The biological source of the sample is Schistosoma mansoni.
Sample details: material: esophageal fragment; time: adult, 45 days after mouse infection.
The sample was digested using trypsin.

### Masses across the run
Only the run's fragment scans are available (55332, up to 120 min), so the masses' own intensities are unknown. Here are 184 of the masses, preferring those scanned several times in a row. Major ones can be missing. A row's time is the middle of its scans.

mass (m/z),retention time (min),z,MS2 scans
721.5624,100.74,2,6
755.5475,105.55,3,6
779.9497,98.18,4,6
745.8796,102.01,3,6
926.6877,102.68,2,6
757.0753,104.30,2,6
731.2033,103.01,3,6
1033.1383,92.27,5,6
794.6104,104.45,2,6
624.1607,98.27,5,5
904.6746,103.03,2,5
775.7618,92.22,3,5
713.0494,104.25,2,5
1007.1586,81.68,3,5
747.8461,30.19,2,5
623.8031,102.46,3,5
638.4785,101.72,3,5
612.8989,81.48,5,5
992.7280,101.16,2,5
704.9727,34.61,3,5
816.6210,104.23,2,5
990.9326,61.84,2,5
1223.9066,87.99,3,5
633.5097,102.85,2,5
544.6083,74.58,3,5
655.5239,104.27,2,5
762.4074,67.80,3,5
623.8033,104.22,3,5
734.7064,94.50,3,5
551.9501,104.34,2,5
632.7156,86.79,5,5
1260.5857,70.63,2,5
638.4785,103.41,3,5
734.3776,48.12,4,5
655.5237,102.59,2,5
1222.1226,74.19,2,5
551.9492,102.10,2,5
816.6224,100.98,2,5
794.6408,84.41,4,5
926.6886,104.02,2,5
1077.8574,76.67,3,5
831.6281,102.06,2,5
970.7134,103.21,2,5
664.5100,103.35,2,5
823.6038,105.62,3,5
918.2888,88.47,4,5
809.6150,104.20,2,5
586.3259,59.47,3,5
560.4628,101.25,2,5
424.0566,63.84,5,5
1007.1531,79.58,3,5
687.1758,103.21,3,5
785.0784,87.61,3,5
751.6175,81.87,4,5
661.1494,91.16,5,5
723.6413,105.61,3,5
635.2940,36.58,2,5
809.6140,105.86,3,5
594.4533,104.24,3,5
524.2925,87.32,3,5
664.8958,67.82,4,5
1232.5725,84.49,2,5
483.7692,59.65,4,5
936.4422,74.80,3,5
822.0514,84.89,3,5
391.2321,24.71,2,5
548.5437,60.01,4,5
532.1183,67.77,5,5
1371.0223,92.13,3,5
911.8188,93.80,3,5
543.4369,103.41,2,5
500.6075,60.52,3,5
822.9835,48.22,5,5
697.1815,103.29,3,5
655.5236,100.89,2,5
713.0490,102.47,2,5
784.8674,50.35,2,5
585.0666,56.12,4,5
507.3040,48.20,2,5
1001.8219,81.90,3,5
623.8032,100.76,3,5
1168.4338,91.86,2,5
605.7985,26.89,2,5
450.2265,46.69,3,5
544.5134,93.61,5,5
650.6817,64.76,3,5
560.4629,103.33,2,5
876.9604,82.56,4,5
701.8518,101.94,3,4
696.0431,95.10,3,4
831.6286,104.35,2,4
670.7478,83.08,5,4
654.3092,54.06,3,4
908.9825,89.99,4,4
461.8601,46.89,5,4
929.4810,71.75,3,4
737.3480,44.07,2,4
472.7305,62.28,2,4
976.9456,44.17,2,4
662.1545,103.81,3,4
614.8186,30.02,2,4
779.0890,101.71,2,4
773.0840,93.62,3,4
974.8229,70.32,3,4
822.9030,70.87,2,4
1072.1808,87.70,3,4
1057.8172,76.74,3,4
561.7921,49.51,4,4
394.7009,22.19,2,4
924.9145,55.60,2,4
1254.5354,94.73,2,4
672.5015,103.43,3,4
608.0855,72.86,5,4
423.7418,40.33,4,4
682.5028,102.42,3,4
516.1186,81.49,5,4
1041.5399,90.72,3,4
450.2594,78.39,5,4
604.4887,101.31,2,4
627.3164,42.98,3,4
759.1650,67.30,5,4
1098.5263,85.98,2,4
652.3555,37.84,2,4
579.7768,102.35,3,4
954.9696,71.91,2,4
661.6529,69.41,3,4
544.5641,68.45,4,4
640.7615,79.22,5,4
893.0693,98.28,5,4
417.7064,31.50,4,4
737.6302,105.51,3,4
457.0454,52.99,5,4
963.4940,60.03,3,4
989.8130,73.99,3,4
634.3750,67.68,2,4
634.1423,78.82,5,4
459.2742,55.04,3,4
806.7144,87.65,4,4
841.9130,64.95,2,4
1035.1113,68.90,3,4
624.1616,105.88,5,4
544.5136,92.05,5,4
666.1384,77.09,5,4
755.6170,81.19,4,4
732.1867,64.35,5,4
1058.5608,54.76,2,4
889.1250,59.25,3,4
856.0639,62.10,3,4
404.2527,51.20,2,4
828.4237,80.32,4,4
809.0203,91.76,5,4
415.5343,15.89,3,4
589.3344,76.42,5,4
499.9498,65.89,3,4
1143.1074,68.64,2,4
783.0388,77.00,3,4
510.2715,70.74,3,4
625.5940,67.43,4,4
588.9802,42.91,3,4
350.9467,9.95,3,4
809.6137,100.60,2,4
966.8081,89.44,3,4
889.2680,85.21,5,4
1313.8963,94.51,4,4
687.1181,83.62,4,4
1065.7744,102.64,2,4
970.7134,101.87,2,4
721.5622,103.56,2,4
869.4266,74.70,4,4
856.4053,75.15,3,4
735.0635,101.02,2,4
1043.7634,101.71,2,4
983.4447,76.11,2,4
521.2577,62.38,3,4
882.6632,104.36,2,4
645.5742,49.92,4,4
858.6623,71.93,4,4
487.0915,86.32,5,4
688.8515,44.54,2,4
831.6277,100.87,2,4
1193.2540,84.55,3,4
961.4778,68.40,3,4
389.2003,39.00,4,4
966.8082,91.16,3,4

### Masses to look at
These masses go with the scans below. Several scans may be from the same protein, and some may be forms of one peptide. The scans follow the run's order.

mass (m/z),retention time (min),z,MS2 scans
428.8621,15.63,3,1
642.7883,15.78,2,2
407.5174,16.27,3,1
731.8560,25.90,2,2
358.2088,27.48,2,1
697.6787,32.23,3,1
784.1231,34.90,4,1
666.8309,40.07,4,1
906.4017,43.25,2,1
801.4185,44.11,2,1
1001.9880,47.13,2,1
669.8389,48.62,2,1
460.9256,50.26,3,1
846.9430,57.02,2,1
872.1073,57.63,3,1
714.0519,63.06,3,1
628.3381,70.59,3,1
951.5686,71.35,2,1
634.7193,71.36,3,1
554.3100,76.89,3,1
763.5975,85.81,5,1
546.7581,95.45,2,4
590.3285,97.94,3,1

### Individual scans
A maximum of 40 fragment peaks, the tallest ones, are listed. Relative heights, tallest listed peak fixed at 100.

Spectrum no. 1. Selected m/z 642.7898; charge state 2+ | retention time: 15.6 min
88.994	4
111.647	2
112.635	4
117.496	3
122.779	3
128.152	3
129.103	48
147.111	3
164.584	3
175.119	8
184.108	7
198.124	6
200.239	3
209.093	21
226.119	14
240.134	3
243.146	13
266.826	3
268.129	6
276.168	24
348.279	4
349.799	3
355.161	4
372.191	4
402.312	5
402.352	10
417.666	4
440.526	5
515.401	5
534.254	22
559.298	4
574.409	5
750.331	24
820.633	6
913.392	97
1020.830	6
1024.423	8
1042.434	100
Best hit: NKEYTDEETR
Probability: 0.99
Protein: cGMP-dependent protein kinase 1 (cGK1, E7BBH9)
Annotation:
* 175.119 = y1
* 276.168 = y2
* 534.254 = y4
* 750.331 = y6
* 913.392 = y7
* 1042.434 = y8
* 243.146 = b2
* 372.191 = b3
* 1024.423 = y8-H2O
* 226.119 = b2-NH3
* 355.161 = b3-NH3

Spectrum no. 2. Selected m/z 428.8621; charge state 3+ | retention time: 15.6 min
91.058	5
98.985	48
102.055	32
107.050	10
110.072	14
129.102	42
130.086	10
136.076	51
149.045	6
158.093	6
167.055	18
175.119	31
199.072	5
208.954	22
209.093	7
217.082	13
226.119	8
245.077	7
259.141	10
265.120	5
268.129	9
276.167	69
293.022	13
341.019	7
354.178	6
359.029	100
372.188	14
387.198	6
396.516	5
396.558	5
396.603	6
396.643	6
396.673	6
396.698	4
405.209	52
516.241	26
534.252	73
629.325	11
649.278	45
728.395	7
Same neutral mass as scan 1, at another charge and at about the same time. Recurring here: that scan's b3, y1, y2 and y4.
Best hit: NKEYTDEETR
Probability: 0.99
Protein: cGMP-dependent protein kinase 1 (cGK1, E7BBH9)
Annotation:
* 175.119 = y1
* 276.167 = y2
* 405.209 = y3
* 534.252 = y4
* 649.278 = y5
* 372.188 = b3
* 268.129 = b4²⁺
* 158.093 = y1-NH3
* 259.141 = y2-NH3
* 387.198 = y3-H2O
* 516.241 = y4-H2O
* 226.119 = b2-NH3
* 354.178 = b3-H2O
* 199.072 = int(TD-H2O)
* 217.082 = int(TD)
* 245.077 = int(DE)
* 265.120 = int(YT)
* 102.055 = imm. E
* 136.076 = imm. Y

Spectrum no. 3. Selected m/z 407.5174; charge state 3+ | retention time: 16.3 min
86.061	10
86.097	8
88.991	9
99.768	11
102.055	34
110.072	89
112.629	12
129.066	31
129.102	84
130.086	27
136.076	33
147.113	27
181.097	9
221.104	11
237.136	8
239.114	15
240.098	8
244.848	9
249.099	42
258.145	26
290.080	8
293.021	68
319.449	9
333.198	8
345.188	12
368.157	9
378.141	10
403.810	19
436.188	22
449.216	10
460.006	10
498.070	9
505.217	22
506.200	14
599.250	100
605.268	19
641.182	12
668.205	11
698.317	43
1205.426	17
Best hit: QQEHVYC(cam)EK
Probability: 0.99
Protein: cGMP-dependent protein kinase 1 (cGK1, E7BBH9)
Annotation:
* 147.113 = y1
* 436.188 = y3
* 599.250 = y4
* 698.317 = y5
* 129.102 = y1-H2O
* 130.086 = y1-NH3
* 258.145 = y2-H2O
* 239.114 = b2-H2O
* 240.098 = b2-NH3
* 368.157 = b3-H2O
* 505.217 = b4-H2O
* 506.200 = b4-NH3
* 605.268 = b5-NH3
* 237.136 = int(HV)
* 290.080 = int(C(cam)E)
* 102.055 = imm. E
* 110.072 = imm. H
* 136.076 = imm. Y

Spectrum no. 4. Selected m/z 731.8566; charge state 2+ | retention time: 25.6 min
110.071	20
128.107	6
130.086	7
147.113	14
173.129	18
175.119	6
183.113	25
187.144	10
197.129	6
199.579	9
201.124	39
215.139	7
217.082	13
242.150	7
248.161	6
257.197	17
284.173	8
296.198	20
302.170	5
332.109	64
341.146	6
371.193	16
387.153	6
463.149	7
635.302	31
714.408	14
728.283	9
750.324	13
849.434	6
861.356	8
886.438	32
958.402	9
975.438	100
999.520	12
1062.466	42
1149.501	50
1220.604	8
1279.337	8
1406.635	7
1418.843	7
Best hit: VTISSPQN(deam)GSNETK
Probability: 0.98
Protein: cGMP-dependent protein kinase 1 (cGK1, E7BBH9)
Annotation:
* 147.113 = y1
* 248.161 = y2
* 635.302 = y6
* 750.324 = y7
* 975.438 = y9
* 1062.466 = y10
* 1149.501 = y11
* 201.124 = b2
* 130.086 = y1-NH3
* 861.356 = y8-NH3
* 958.402 = y9-NH3
* 183.113 = b2-H2O
* 296.198 = b3-H2O
* 173.129 = a2
* 187.144 = int(TI-CO)
* 197.129 = int(TI-H2O)
* 215.139 = int(TI)
* 302.170 = int(TIS)
* 341.146 = int(PQN(deam))

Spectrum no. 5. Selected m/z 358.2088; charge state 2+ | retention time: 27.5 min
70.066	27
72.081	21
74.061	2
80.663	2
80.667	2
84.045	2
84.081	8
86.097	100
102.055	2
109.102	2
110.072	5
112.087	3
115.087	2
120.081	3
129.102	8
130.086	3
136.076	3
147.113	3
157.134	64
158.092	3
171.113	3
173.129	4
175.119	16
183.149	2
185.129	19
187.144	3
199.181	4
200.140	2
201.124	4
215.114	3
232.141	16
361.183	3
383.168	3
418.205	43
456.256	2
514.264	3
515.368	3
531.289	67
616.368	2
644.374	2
Best hit: ALLGEGR
Probability: 0.99
Protein: cGMP-dependent protein kinase 1 (cGK1, E7BBH9)
Annotation:
* 175.119 = y1
* 232.141 = y2
* 361.183 = y3
* 418.205 = y4
* 531.289 = y5
* 644.374 = y6
* 185.129 = b2
* 158.092 = y1-NH3
* 215.114 = y2-NH3
* 514.264 = y5-NH3
* 157.134 = a2
* 171.113 = int(LG)
* 84.045 = imm. E-H2O
* 86.097 = imm. L/I
* 102.055 = imm. E
* 112.087 = imm. R-NH3

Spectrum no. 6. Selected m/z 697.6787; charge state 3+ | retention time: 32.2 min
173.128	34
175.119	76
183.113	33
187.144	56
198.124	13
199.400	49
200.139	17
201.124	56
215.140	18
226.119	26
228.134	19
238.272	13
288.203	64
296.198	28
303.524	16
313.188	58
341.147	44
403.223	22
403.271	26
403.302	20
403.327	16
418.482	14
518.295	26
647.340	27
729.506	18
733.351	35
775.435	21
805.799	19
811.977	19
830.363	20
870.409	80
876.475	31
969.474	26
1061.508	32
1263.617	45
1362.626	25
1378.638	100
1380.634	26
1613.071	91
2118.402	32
Against scan 4, this peptide measures about 628.32 Da heavier. Shared peaks include scan 4's b2. Shifted by that mass: scan 4's y1 to 775.435 (y6 here), y2 to 876.475 (y7 here), y6 to 1263.617 (y11 here), y7 to 1378.638 (y12 here).
Best hit: VTISSPQN(deam)GSNETKETEIR
Probability: 0.90
Protein: cGMP-dependent protein kinase 1 (cGK1, E7BBH9)
Annotation:
* 175.119 = y1
* 288.203 = y2
* 518.295 = y4
* 647.340 = y5
* 775.435 = y6
* 876.475 = y7
* 1263.617 = y11
* 1378.638 = y12
* 201.124 = b2
* 183.113 = b2-H2O
* 296.198 = b3-H2O
* 173.128 = a2
* 341.147 = int(PQN(deam))

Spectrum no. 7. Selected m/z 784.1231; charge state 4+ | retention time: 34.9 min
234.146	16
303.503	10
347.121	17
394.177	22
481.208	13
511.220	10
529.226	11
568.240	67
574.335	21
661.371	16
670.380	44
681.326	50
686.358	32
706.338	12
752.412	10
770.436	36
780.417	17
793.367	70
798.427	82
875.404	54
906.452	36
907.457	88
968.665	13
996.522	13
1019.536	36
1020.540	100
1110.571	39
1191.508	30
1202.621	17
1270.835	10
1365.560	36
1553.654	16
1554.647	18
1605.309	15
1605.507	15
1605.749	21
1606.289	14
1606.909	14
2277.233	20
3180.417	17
Best hit: (pyro)-QLVIHSHPTNQQTLSTSSSNDGHLSSC(cam)SK
Probability: 0.99
Protein: cGMP-dependent protein kinase 1 (cGK1, E7BBH9)
Annotation:
* 234.146 = y2
* 394.177 = y3
* 481.208 = y4
* 568.240 = y5
* 681.326 = y6
* 875.404 = y8
* 1191.508 = y11
* 1365.560 = y13
* 1553.654 = y15
* 574.335 = b5
* 661.371 = b6
* 798.427 = b7
* 996.522 = b9
* 1110.571 = b10
* 780.417 = b7-H2O
* 770.436 = a7
* 1554.647 = y15 M+1

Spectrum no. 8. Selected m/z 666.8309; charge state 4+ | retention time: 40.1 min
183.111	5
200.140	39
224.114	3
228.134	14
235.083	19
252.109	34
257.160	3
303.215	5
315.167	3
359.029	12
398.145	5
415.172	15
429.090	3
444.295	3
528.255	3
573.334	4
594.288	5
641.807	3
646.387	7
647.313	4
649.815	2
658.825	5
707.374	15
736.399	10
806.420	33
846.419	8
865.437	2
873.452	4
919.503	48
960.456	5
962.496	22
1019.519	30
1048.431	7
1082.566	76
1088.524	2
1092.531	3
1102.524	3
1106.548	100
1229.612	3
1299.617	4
Best hit: VIHEDLPSINETNVNNNINDDKR at M+1
Probability: 0.45
Other contenders: VIHEDLPSINETN(deam)VNNNINDDKR, probability 0.10; another sequence or form, probability 0.45
Either deamidation, or the instrument picked a heavier isotope.
Protein: cGMP-dependent protein kinase 1 (cGK1, E7BBH9), if the peptide is right
Annotation (top candidate):
* 303.215 = y2
* 647.313 = y5
* 1102.524 = y9
* 594.288 = b5
* 707.374 = b6
* 649.815 = y11-NH3²⁺
* 873.452 = b8-H2O
* 1229.612 = b11-H2O

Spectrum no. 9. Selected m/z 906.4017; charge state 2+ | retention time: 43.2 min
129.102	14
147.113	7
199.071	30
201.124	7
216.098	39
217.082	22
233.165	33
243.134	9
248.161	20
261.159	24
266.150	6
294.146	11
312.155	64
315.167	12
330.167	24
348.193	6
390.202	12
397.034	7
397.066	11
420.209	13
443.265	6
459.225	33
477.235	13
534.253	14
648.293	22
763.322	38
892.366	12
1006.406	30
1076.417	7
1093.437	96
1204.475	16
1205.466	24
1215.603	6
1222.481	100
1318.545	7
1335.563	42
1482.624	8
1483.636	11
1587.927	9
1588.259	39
Best hit: ESIFLESNEDNNGDTK
Probability: 0.99
Protein: cGMP-dependent protein kinase 1 (cGK1, E7BBH9)
Annotation:
* 147.113 = y1
* 248.161 = y2
* 420.209 = y4
* 534.253 = y5
* 648.293 = y6
* 763.322 = y7
* 892.366 = y8
* 1006.406 = y9
* 1093.437 = y10
* 1222.481 = y11
* 1335.563 = y12
* 1482.624 = y13
* 217.082 = b2
* 330.167 = b3
* 477.235 = b4
* 129.102 = y1-H2O
* 1076.417 = y10-NH3
* 1204.475 = y11-H2O
* 1205.466 = y11-NH3
* 1318.545 = y12-NH3
* 199.071 = b2-H2O
* 312.155 = b3-H2O
* 459.225 = b4-H2O
* 201.124 = int(SI)
* 233.165 = int(IF-CO)
* 243.134 = int(LE)
* 261.159 = int(IF)
* 348.193 = int(SIF)
* 390.202 = int(FLE)
* 1483.636 = y13 M+1

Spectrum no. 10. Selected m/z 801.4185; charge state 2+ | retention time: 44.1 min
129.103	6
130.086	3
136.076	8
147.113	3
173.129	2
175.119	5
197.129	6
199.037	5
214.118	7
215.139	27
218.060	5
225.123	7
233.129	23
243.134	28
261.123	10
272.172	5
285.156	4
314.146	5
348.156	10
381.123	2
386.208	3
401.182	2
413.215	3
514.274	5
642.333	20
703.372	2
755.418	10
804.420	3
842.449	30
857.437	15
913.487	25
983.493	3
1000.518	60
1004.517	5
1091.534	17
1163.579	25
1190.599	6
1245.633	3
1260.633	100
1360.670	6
Best hit: ELVPYSASIQQNPR
Probability: 0.99
Protein: Putative gtp binding protein (G4VKM6)
Annotation:
* 175.119 = y1
* 272.172 = y2
* 514.274 = y4
* 642.333 = y5
* 755.418 = y6
* 842.449 = y7
* 913.487 = y8
* 1000.518 = y9
* 1163.579 = y10
* 1260.633 = y11
* 243.134 = b2
* 413.215 = y7-NH3²⁺
* 983.493 = y9-NH3
* 225.123 = b2-H2O
* 215.139 = a2
* 197.129 = int(VP)
* 233.129 = int(PY-CO)
* 261.123 = int(PY)
* 348.156 = int(PYS)
* 136.076 = imm. Y

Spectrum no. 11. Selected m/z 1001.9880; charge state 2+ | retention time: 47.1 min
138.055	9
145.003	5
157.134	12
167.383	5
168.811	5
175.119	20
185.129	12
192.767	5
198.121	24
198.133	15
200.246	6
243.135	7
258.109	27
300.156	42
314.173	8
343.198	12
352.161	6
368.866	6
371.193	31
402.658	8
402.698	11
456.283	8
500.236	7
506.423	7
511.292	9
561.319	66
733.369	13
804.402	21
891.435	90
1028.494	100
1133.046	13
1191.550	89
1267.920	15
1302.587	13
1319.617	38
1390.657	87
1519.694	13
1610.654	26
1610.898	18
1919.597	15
Best hit: IADALEAQYHSAGDC(cam)IIR
Probability: 0.99
Protein: cGMP-dependent protein kinase 1 (cGK1, E7BBH9)
Annotation:
* 175.119 = y1
* 561.319 = y4
* 733.369 = y6
* 804.402 = y7
* 891.435 = y8
* 1028.494 = y9
* 1191.550 = y10
* 1319.617 = y11
* 1390.657 = y12
* 1519.694 = y13
* 185.129 = b2
* 300.156 = b3
* 371.193 = b4
* 1302.587 = y11-NH3
* 157.134 = a2
* 343.198 = a4
* 243.135 = int(LE)
* 258.109 = int(ADA)
* 314.173 = int(ALE)

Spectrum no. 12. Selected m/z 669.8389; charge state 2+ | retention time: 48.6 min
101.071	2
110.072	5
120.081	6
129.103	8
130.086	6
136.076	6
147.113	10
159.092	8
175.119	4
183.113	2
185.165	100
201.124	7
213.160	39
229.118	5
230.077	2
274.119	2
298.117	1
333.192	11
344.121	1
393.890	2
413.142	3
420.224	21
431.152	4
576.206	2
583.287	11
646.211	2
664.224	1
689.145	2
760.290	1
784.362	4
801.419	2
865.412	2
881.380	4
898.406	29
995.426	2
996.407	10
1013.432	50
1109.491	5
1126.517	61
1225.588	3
Best hit: LVIDNNSYSWK
Probability: 0.99
Protein: Putative heat shock protein 70 (Hsp70)-interacting protein (G4VMR7)
Annotation:
* 147.113 = y1
* 333.192 = y2
* 420.224 = y3
* 583.287 = y4
* 784.362 = y6
* 898.406 = y7
* 1013.432 = y8
* 1126.517 = y9
* 1225.588 = y10
* 213.160 = b2
* 129.103 = y1-H2O
* 130.086 = y1-NH3
* 881.380 = y7-NH3
* 995.426 = y8-H2O
* 996.407 = y8-NH3
* 1109.491 = y9-NH3
* 185.165 = a2
* 201.124 = int(ID-CO)
* 229.118 = int(ID)
* 230.077 = int(DN)
* 274.119 = int(SW)
* 344.121 = int(DNN)
* 431.152 = int(DNNS)
* 136.076 = imm. Y
* 159.092 = imm. W

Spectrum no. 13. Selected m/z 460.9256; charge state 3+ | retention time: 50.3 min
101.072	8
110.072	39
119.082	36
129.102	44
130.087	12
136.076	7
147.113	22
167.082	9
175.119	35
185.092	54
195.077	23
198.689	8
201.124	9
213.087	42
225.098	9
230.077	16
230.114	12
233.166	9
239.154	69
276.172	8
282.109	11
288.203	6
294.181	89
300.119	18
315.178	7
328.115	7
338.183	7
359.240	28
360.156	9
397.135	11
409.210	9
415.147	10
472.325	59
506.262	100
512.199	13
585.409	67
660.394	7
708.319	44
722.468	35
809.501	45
Best hit: TQNDLSHLIALR
Probability: 0.99
Protein: Putative heat shock protein 70 (Hsp70)-interacting protein (G4VMR7)
Annotation:
* 175.119 = y1
* 288.203 = y2
* 359.240 = y3
* 472.325 = y4
* 585.409 = y5
* 722.468 = y6
* 809.501 = y7
* 230.114 = b2
* 213.087 = b2-NH3
* 338.183 = int(LSH)
* 101.072 = imm. Q
* 110.072 = imm. H

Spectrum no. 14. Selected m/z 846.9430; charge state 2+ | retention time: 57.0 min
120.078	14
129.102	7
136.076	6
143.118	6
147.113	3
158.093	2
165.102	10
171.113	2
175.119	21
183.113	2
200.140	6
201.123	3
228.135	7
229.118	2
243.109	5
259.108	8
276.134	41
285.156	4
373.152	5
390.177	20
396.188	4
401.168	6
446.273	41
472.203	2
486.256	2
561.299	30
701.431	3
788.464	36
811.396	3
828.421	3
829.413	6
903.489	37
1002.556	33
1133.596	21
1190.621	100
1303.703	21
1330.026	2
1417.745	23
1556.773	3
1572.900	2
Best hit: FQNIGMVDSGASLVVR
Probability: 0.99
Protein: Putative heat shock protein 70 (Hsp70)-interacting protein (G4VMR7)
Annotation:
* 175.119 = y1
* 701.431 = y7
* 788.464 = y8
* 903.489 = y9
* 1002.556 = y10
* 1133.596 = y11
* 1190.621 = y12
* 1303.703 = y13
* 1417.745 = y14
* 276.134 = b2
* 390.177 = b3
* 158.093 = y1-NH3
* 259.108 = b2-NH3
* 373.152 = b3-NH3
* 143.118 = int(IG-CO)
* 171.113 = int(IG)
* 183.113 = int(SL-H2O)
* 200.140 = int(NI-CO)
* 201.123 = int(SL)
* 228.135 = int(NI)
* 243.109 = int(QN)
* 285.156 = int(NIG)

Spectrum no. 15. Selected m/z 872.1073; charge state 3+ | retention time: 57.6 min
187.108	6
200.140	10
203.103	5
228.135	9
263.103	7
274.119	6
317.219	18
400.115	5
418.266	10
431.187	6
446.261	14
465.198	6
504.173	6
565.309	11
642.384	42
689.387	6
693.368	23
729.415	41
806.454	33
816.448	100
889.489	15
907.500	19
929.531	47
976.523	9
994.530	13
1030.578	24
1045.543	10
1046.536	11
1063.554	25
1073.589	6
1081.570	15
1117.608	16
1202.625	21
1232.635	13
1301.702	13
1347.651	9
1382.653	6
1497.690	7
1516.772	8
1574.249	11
Best hit: SVLHQQLTSSWDDSTLSSPVEGLK
Probability: 0.99
Protein: cGMP-dependent protein kinase 1 (cGK1, E7BBH9)
Annotation:
* 317.219 = y3
* 446.261 = y4
* 642.384 = y6
* 729.415 = y7
* 816.448 = y8
* 929.531 = y9
* 1030.578 = y10
* 1117.608 = y11
* 1232.635 = y12
* 1347.651 = y13
* 187.108 = b2
* 565.309 = b5
* 693.368 = b6
* 806.454 = b7
* 907.500 = b8
* 994.530 = b9
* 1081.570 = b10
* 1497.690 = b13
* 889.489 = b8-H2O
* 976.523 = b9-H2O
* 1063.554 = b10-H2O
* 274.119 = int(SW)
* 504.173 = int(SWDD)

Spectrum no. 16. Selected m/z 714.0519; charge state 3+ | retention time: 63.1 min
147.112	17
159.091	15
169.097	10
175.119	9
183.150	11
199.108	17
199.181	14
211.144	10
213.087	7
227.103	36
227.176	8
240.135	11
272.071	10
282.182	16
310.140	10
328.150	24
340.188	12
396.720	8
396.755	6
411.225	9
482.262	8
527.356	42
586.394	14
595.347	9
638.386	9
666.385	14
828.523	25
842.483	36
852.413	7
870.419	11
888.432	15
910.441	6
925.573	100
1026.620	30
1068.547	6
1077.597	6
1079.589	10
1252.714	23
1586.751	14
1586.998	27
Best hit: EKSEAELTPETPLEAALALK
Probability: 0.90
Protein: Putative heat shock protein 70 (Hsp70)-interacting protein (G4VMR7)
Annotation:
* 147.112 = y1
* 586.394 = y6
* 828.523 = y8
* 925.573 = y9
* 1026.620 = y10
* 1252.714 = y12
* 888.432 = b8
* 240.135 = b2-H2O
* 328.150 = b3-NH3
* 870.419 = b8-H2O
* 183.150 = int(PL-CO)
* 199.108 = int(TP)
* 211.144 = int(PL)
* 227.103 = int(PE)
* 340.188 = int(PLE)
* 411.225 = int(PLEA)
* 482.262 = int(PLEAA)
* 595.347 = int(PLEAAL)

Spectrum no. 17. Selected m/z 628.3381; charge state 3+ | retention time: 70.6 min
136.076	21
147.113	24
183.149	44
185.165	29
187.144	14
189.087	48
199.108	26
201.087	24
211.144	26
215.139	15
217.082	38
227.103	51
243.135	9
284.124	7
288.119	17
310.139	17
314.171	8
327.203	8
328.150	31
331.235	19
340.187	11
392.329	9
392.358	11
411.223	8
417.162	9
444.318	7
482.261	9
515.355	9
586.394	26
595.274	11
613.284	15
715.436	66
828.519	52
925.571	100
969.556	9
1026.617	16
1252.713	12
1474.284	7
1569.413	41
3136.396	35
Compared with scan 16, the neutral mass is about 257.14 Da lighter. Shared peaks include scan 16's y1, y6, y8, y9, y10 and y12.
Best hit: SEAELTPETPLEAALALK
Probability: 0.99
Protein: Putative heat shock protein 70 (Hsp70)-interacting protein (G4VMR7)
Annotation:
* 147.113 = y1
* 331.235 = y3
* 444.318 = y4
* 515.355 = y5
* 586.394 = y6
* 715.436 = y7
* 828.519 = y8
* 925.571 = y9
* 1026.617 = y10
* 1252.713 = y12
* 217.082 = b2
* 288.119 = b3
* 417.162 = b4
* 613.284 = b6-H2O
* 189.087 = a2
* 183.149 = int(PL-CO)
* 187.144 = int(LT-CO)
* 199.108 = int(TP)
* 201.087 = int(EA)
* 211.144 = int(PL)
* 215.139 = int(LT)
* 227.103 = int(PE)
* 243.135 = int(EL)
* 310.139 = int(TPE-H2O)
* 314.171 = int(AEL)
* 327.203 = int(AALA)
* 328.150 = int(TPE)
* 340.187 = int(PLE)
* 411.223 = int(PLEA)
* 482.261 = int(PLEAA)

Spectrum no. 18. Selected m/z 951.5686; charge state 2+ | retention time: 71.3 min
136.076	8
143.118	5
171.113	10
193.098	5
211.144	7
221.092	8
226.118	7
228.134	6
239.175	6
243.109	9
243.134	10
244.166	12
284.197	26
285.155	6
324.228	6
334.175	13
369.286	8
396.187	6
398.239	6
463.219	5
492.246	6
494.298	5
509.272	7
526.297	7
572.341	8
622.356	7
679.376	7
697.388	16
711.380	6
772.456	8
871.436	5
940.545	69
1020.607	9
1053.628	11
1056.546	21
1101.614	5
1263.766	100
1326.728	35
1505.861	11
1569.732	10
Best hit: LGLINQPLLPASLSLQPK
Probability: 0.90
Protein: cGMP-dependent protein kinase 1 (cGK1, E7BBH9)
Annotation:
* 244.166 = y2
* 572.341 = y5
* 772.456 = y7
* 940.545 = y9
* 1053.628 = y10
* 1263.766 = y12
* 1505.861 = y14
* 171.113 = b2
* 284.197 = b3
* 494.298 = b5-NH3
* 622.356 = b6-NH3
* 143.118 = a2
* 211.144 = int(PL)
* 226.118 = int(QP)
* 228.134 = int(IN)
* 243.109 = int(NQ)
* 324.228 = int(PLL)
* 398.239 = int(GLIN)

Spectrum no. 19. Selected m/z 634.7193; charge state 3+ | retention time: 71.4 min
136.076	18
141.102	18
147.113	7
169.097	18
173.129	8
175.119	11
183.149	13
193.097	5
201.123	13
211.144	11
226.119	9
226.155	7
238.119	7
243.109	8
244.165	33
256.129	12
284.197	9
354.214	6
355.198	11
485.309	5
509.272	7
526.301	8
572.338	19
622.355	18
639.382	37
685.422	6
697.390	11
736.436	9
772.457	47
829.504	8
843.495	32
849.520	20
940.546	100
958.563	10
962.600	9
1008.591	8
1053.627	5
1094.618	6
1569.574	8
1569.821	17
The same neutral mass as scan 18, in a different charge state and at about the same time. The peaks in common include that scan's b3, y2, y5, y7, y9 and y10.
Best hit: LGLINQPLLPASLSLQPK
Probability: 0.99
Protein: cGMP-dependent protein kinase 1 (cGK1, E7BBH9)
Annotation:
* 147.113 = y1
* 244.165 = y2
* 485.309 = y4
* 572.338 = y5
* 685.422 = y6
* 772.457 = y7
* 843.495 = y8
* 940.546 = y9
* 1053.627 = y10
* 284.197 = b3
* 639.382 = b6
* 736.436 = b7
* 849.520 = b8
* 962.600 = b9
* 226.155 = y2-H2O
* 354.214 = y3-H2O
* 355.198 = y3-NH3
* 622.355 = b6-NH3
* 141.102 = int(PA-CO)
* 169.097 = int(PA)
* 173.129 = int(SL-CO)
* 183.149 = int(PL-CO)
* 201.123 = int(SL)
* 211.144 = int(PL)
* 226.119 = int(QP)
* 238.119 = int(PAS-H2O)
* 243.109 = int(NQ)
* 256.129 = int(PAS)

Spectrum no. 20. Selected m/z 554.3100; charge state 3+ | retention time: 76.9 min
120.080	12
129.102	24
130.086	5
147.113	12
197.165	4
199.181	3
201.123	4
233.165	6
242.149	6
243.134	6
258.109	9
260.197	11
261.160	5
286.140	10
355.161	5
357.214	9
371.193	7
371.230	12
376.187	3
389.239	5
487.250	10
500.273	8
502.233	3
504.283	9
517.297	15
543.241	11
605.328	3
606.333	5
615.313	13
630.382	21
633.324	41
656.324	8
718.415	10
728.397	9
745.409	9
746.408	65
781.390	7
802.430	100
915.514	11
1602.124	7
Best hit: KDFLELIGDIQELK
Probability: 0.99
Protein: cGMP-dependent protein kinase 1 (cGK1, E7BBH9)
Annotation:
* 147.113 = y1
* 260.197 = y2
* 389.239 = y3
* 517.297 = y4
* 630.382 = y5
* 745.409 = y6
* 802.430 = y7
* 915.514 = y8
* 504.283 = b4
* 633.324 = b5
* 746.408 = b6
* 129.102 = y1-H2O
* 130.086 = y1-NH3
* 371.230 = y3-H2O
* 500.273 = y4-NH3
* 487.250 = b4-NH3
* 615.313 = b5-H2O
* 728.397 = b6-H2O
* 605.328 = a5
* 718.415 = a6
* 233.165 = int(FL-CO)
* 242.149 = int(IQ)
* 243.134 = int(LE)
* 258.109 = int(QE)
* 261.160 = int(FL)
* 286.140 = int(IGD)
* 371.193 = int(IQE)
* 376.187 = int(DFL)
* 120.080 = imm. F

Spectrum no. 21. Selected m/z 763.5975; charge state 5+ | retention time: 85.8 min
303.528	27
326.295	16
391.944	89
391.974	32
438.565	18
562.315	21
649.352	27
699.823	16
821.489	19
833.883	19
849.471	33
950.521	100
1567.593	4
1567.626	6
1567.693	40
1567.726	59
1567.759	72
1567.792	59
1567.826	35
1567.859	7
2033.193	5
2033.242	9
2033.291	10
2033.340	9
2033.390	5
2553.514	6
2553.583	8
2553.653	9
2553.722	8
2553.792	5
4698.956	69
Best hit: SKLLHELPSASFIRNYLSAFAC(cam)NPFTVTSSQLSK
Probability: 0.60
Other contenders: another sequence or form, probability 0.40
Protein: Putative heat shock protein 70 (Hsp70)-interacting protein (G4VMR7), if the peptide is right
Annotation:
* 562.315 = y5
* 649.352 = y6
* 849.471 = y8
* 950.521 = y9
* 821.489 = b7

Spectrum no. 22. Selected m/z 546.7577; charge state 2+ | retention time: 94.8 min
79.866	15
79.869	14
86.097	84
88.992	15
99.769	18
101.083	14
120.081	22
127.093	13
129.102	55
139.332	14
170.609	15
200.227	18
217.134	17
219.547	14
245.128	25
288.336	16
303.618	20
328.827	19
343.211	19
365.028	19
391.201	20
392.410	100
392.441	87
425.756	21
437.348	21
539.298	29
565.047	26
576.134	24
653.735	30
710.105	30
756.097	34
Best hit: no reliable match

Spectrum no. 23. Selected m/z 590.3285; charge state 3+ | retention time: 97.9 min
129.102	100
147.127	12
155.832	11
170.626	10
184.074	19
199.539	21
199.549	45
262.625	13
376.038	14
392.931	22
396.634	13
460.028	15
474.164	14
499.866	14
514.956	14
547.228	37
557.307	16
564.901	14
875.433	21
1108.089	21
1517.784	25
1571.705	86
Best hit: no confident match

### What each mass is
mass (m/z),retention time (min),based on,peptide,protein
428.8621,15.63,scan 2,NKEYTDEETR,cGK1
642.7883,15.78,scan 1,NKEYTDEETR,cGK1
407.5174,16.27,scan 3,QQEHVYC(cam)EK,cGK1
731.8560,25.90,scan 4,VTISSPQN(deam)GSNETK,cGK1
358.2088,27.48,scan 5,ALLGEGR,cGK1
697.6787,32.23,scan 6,VTISSPQN(deam)GSNETKETEIR,cGK1
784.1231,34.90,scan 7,(pyro)-QLVIHSHPTNQQTLSTSSSNDGHLSSC(cam)SK,cGK1
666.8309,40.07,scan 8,VIHEDLPSINETNVNNNINDDKR at M+1 (only a guess),"cGK1, if the peptide is right"
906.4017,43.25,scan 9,ESIFLESNEDNNGDTK,cGK1
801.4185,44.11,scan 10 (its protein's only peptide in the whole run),ELVPYSASIQQNPR,Putative gtp binding protein (G4VKM6) (rests on one peptide)
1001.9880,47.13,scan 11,IADALEAQYHSAGDC(cam)IIR,cGK1
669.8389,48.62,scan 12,LVIDNNSYSWK,Putative heat shock protein 70 (Hsp70)-interacting protein (G4VMR7)
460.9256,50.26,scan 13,TQNDLSHLIALR,Putative heat shock protein 70 (Hsp70)-interacting protein (G4VMR7)
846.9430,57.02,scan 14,FQNIGMVDSGASLVVR,Putative heat shock protein 70 (Hsp70)-interacting protein (G4VMR7)
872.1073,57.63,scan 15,SVLHQQLTSSWDDSTLSSPVEGLK,cGK1
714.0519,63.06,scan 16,EKSEAELTPETPLEAALALK,Putative heat shock protein 70 (Hsp70)-interacting protein (G4VMR7)
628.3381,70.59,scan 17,SEAELTPETPLEAALALK,Putative heat shock protein 70 (Hsp70)-interacting protein (G4VMR7)
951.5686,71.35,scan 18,LGLINQPLLPASLSLQPK,cGK1
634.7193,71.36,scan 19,LGLINQPLLPASLSLQPK,cGK1
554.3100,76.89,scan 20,KDFLELIGDIQELK,cGK1
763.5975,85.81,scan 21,SKLLHELPSASFIRNYLSAFAC(cam)NPFTVTSSQLSK (uncertain),"Putative heat shock protein 70 (Hsp70)-interacting protein (G4VMR7), if the peptide is right"
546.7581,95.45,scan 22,unknown,-
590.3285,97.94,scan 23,unknown,-

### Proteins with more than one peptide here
- Scans 1, 2, 3, 4, 5, 6, 7, 9, 11, 15, 18, 19 and 20: 11 peptides of cGMP-dependent protein kinase 1 (cGK1, E7BBH9). These scans cover residues 71-86, 189-217, 290-313, 540-557, 575-593, 605-611, 632-655, 695-712 and 764-772 of its 1034 residues. Scan 8 may belong here too.
- Scans 12, 13, 14, 16 and 17: 5 peptides of Putative heat shock protein 70 (Hsp70)-interacting protein (G4VMR7). These scans cover residues 6-16, 52-71, 423-438 and 650-661 of its 700 residues. Scan 21 may belong here too.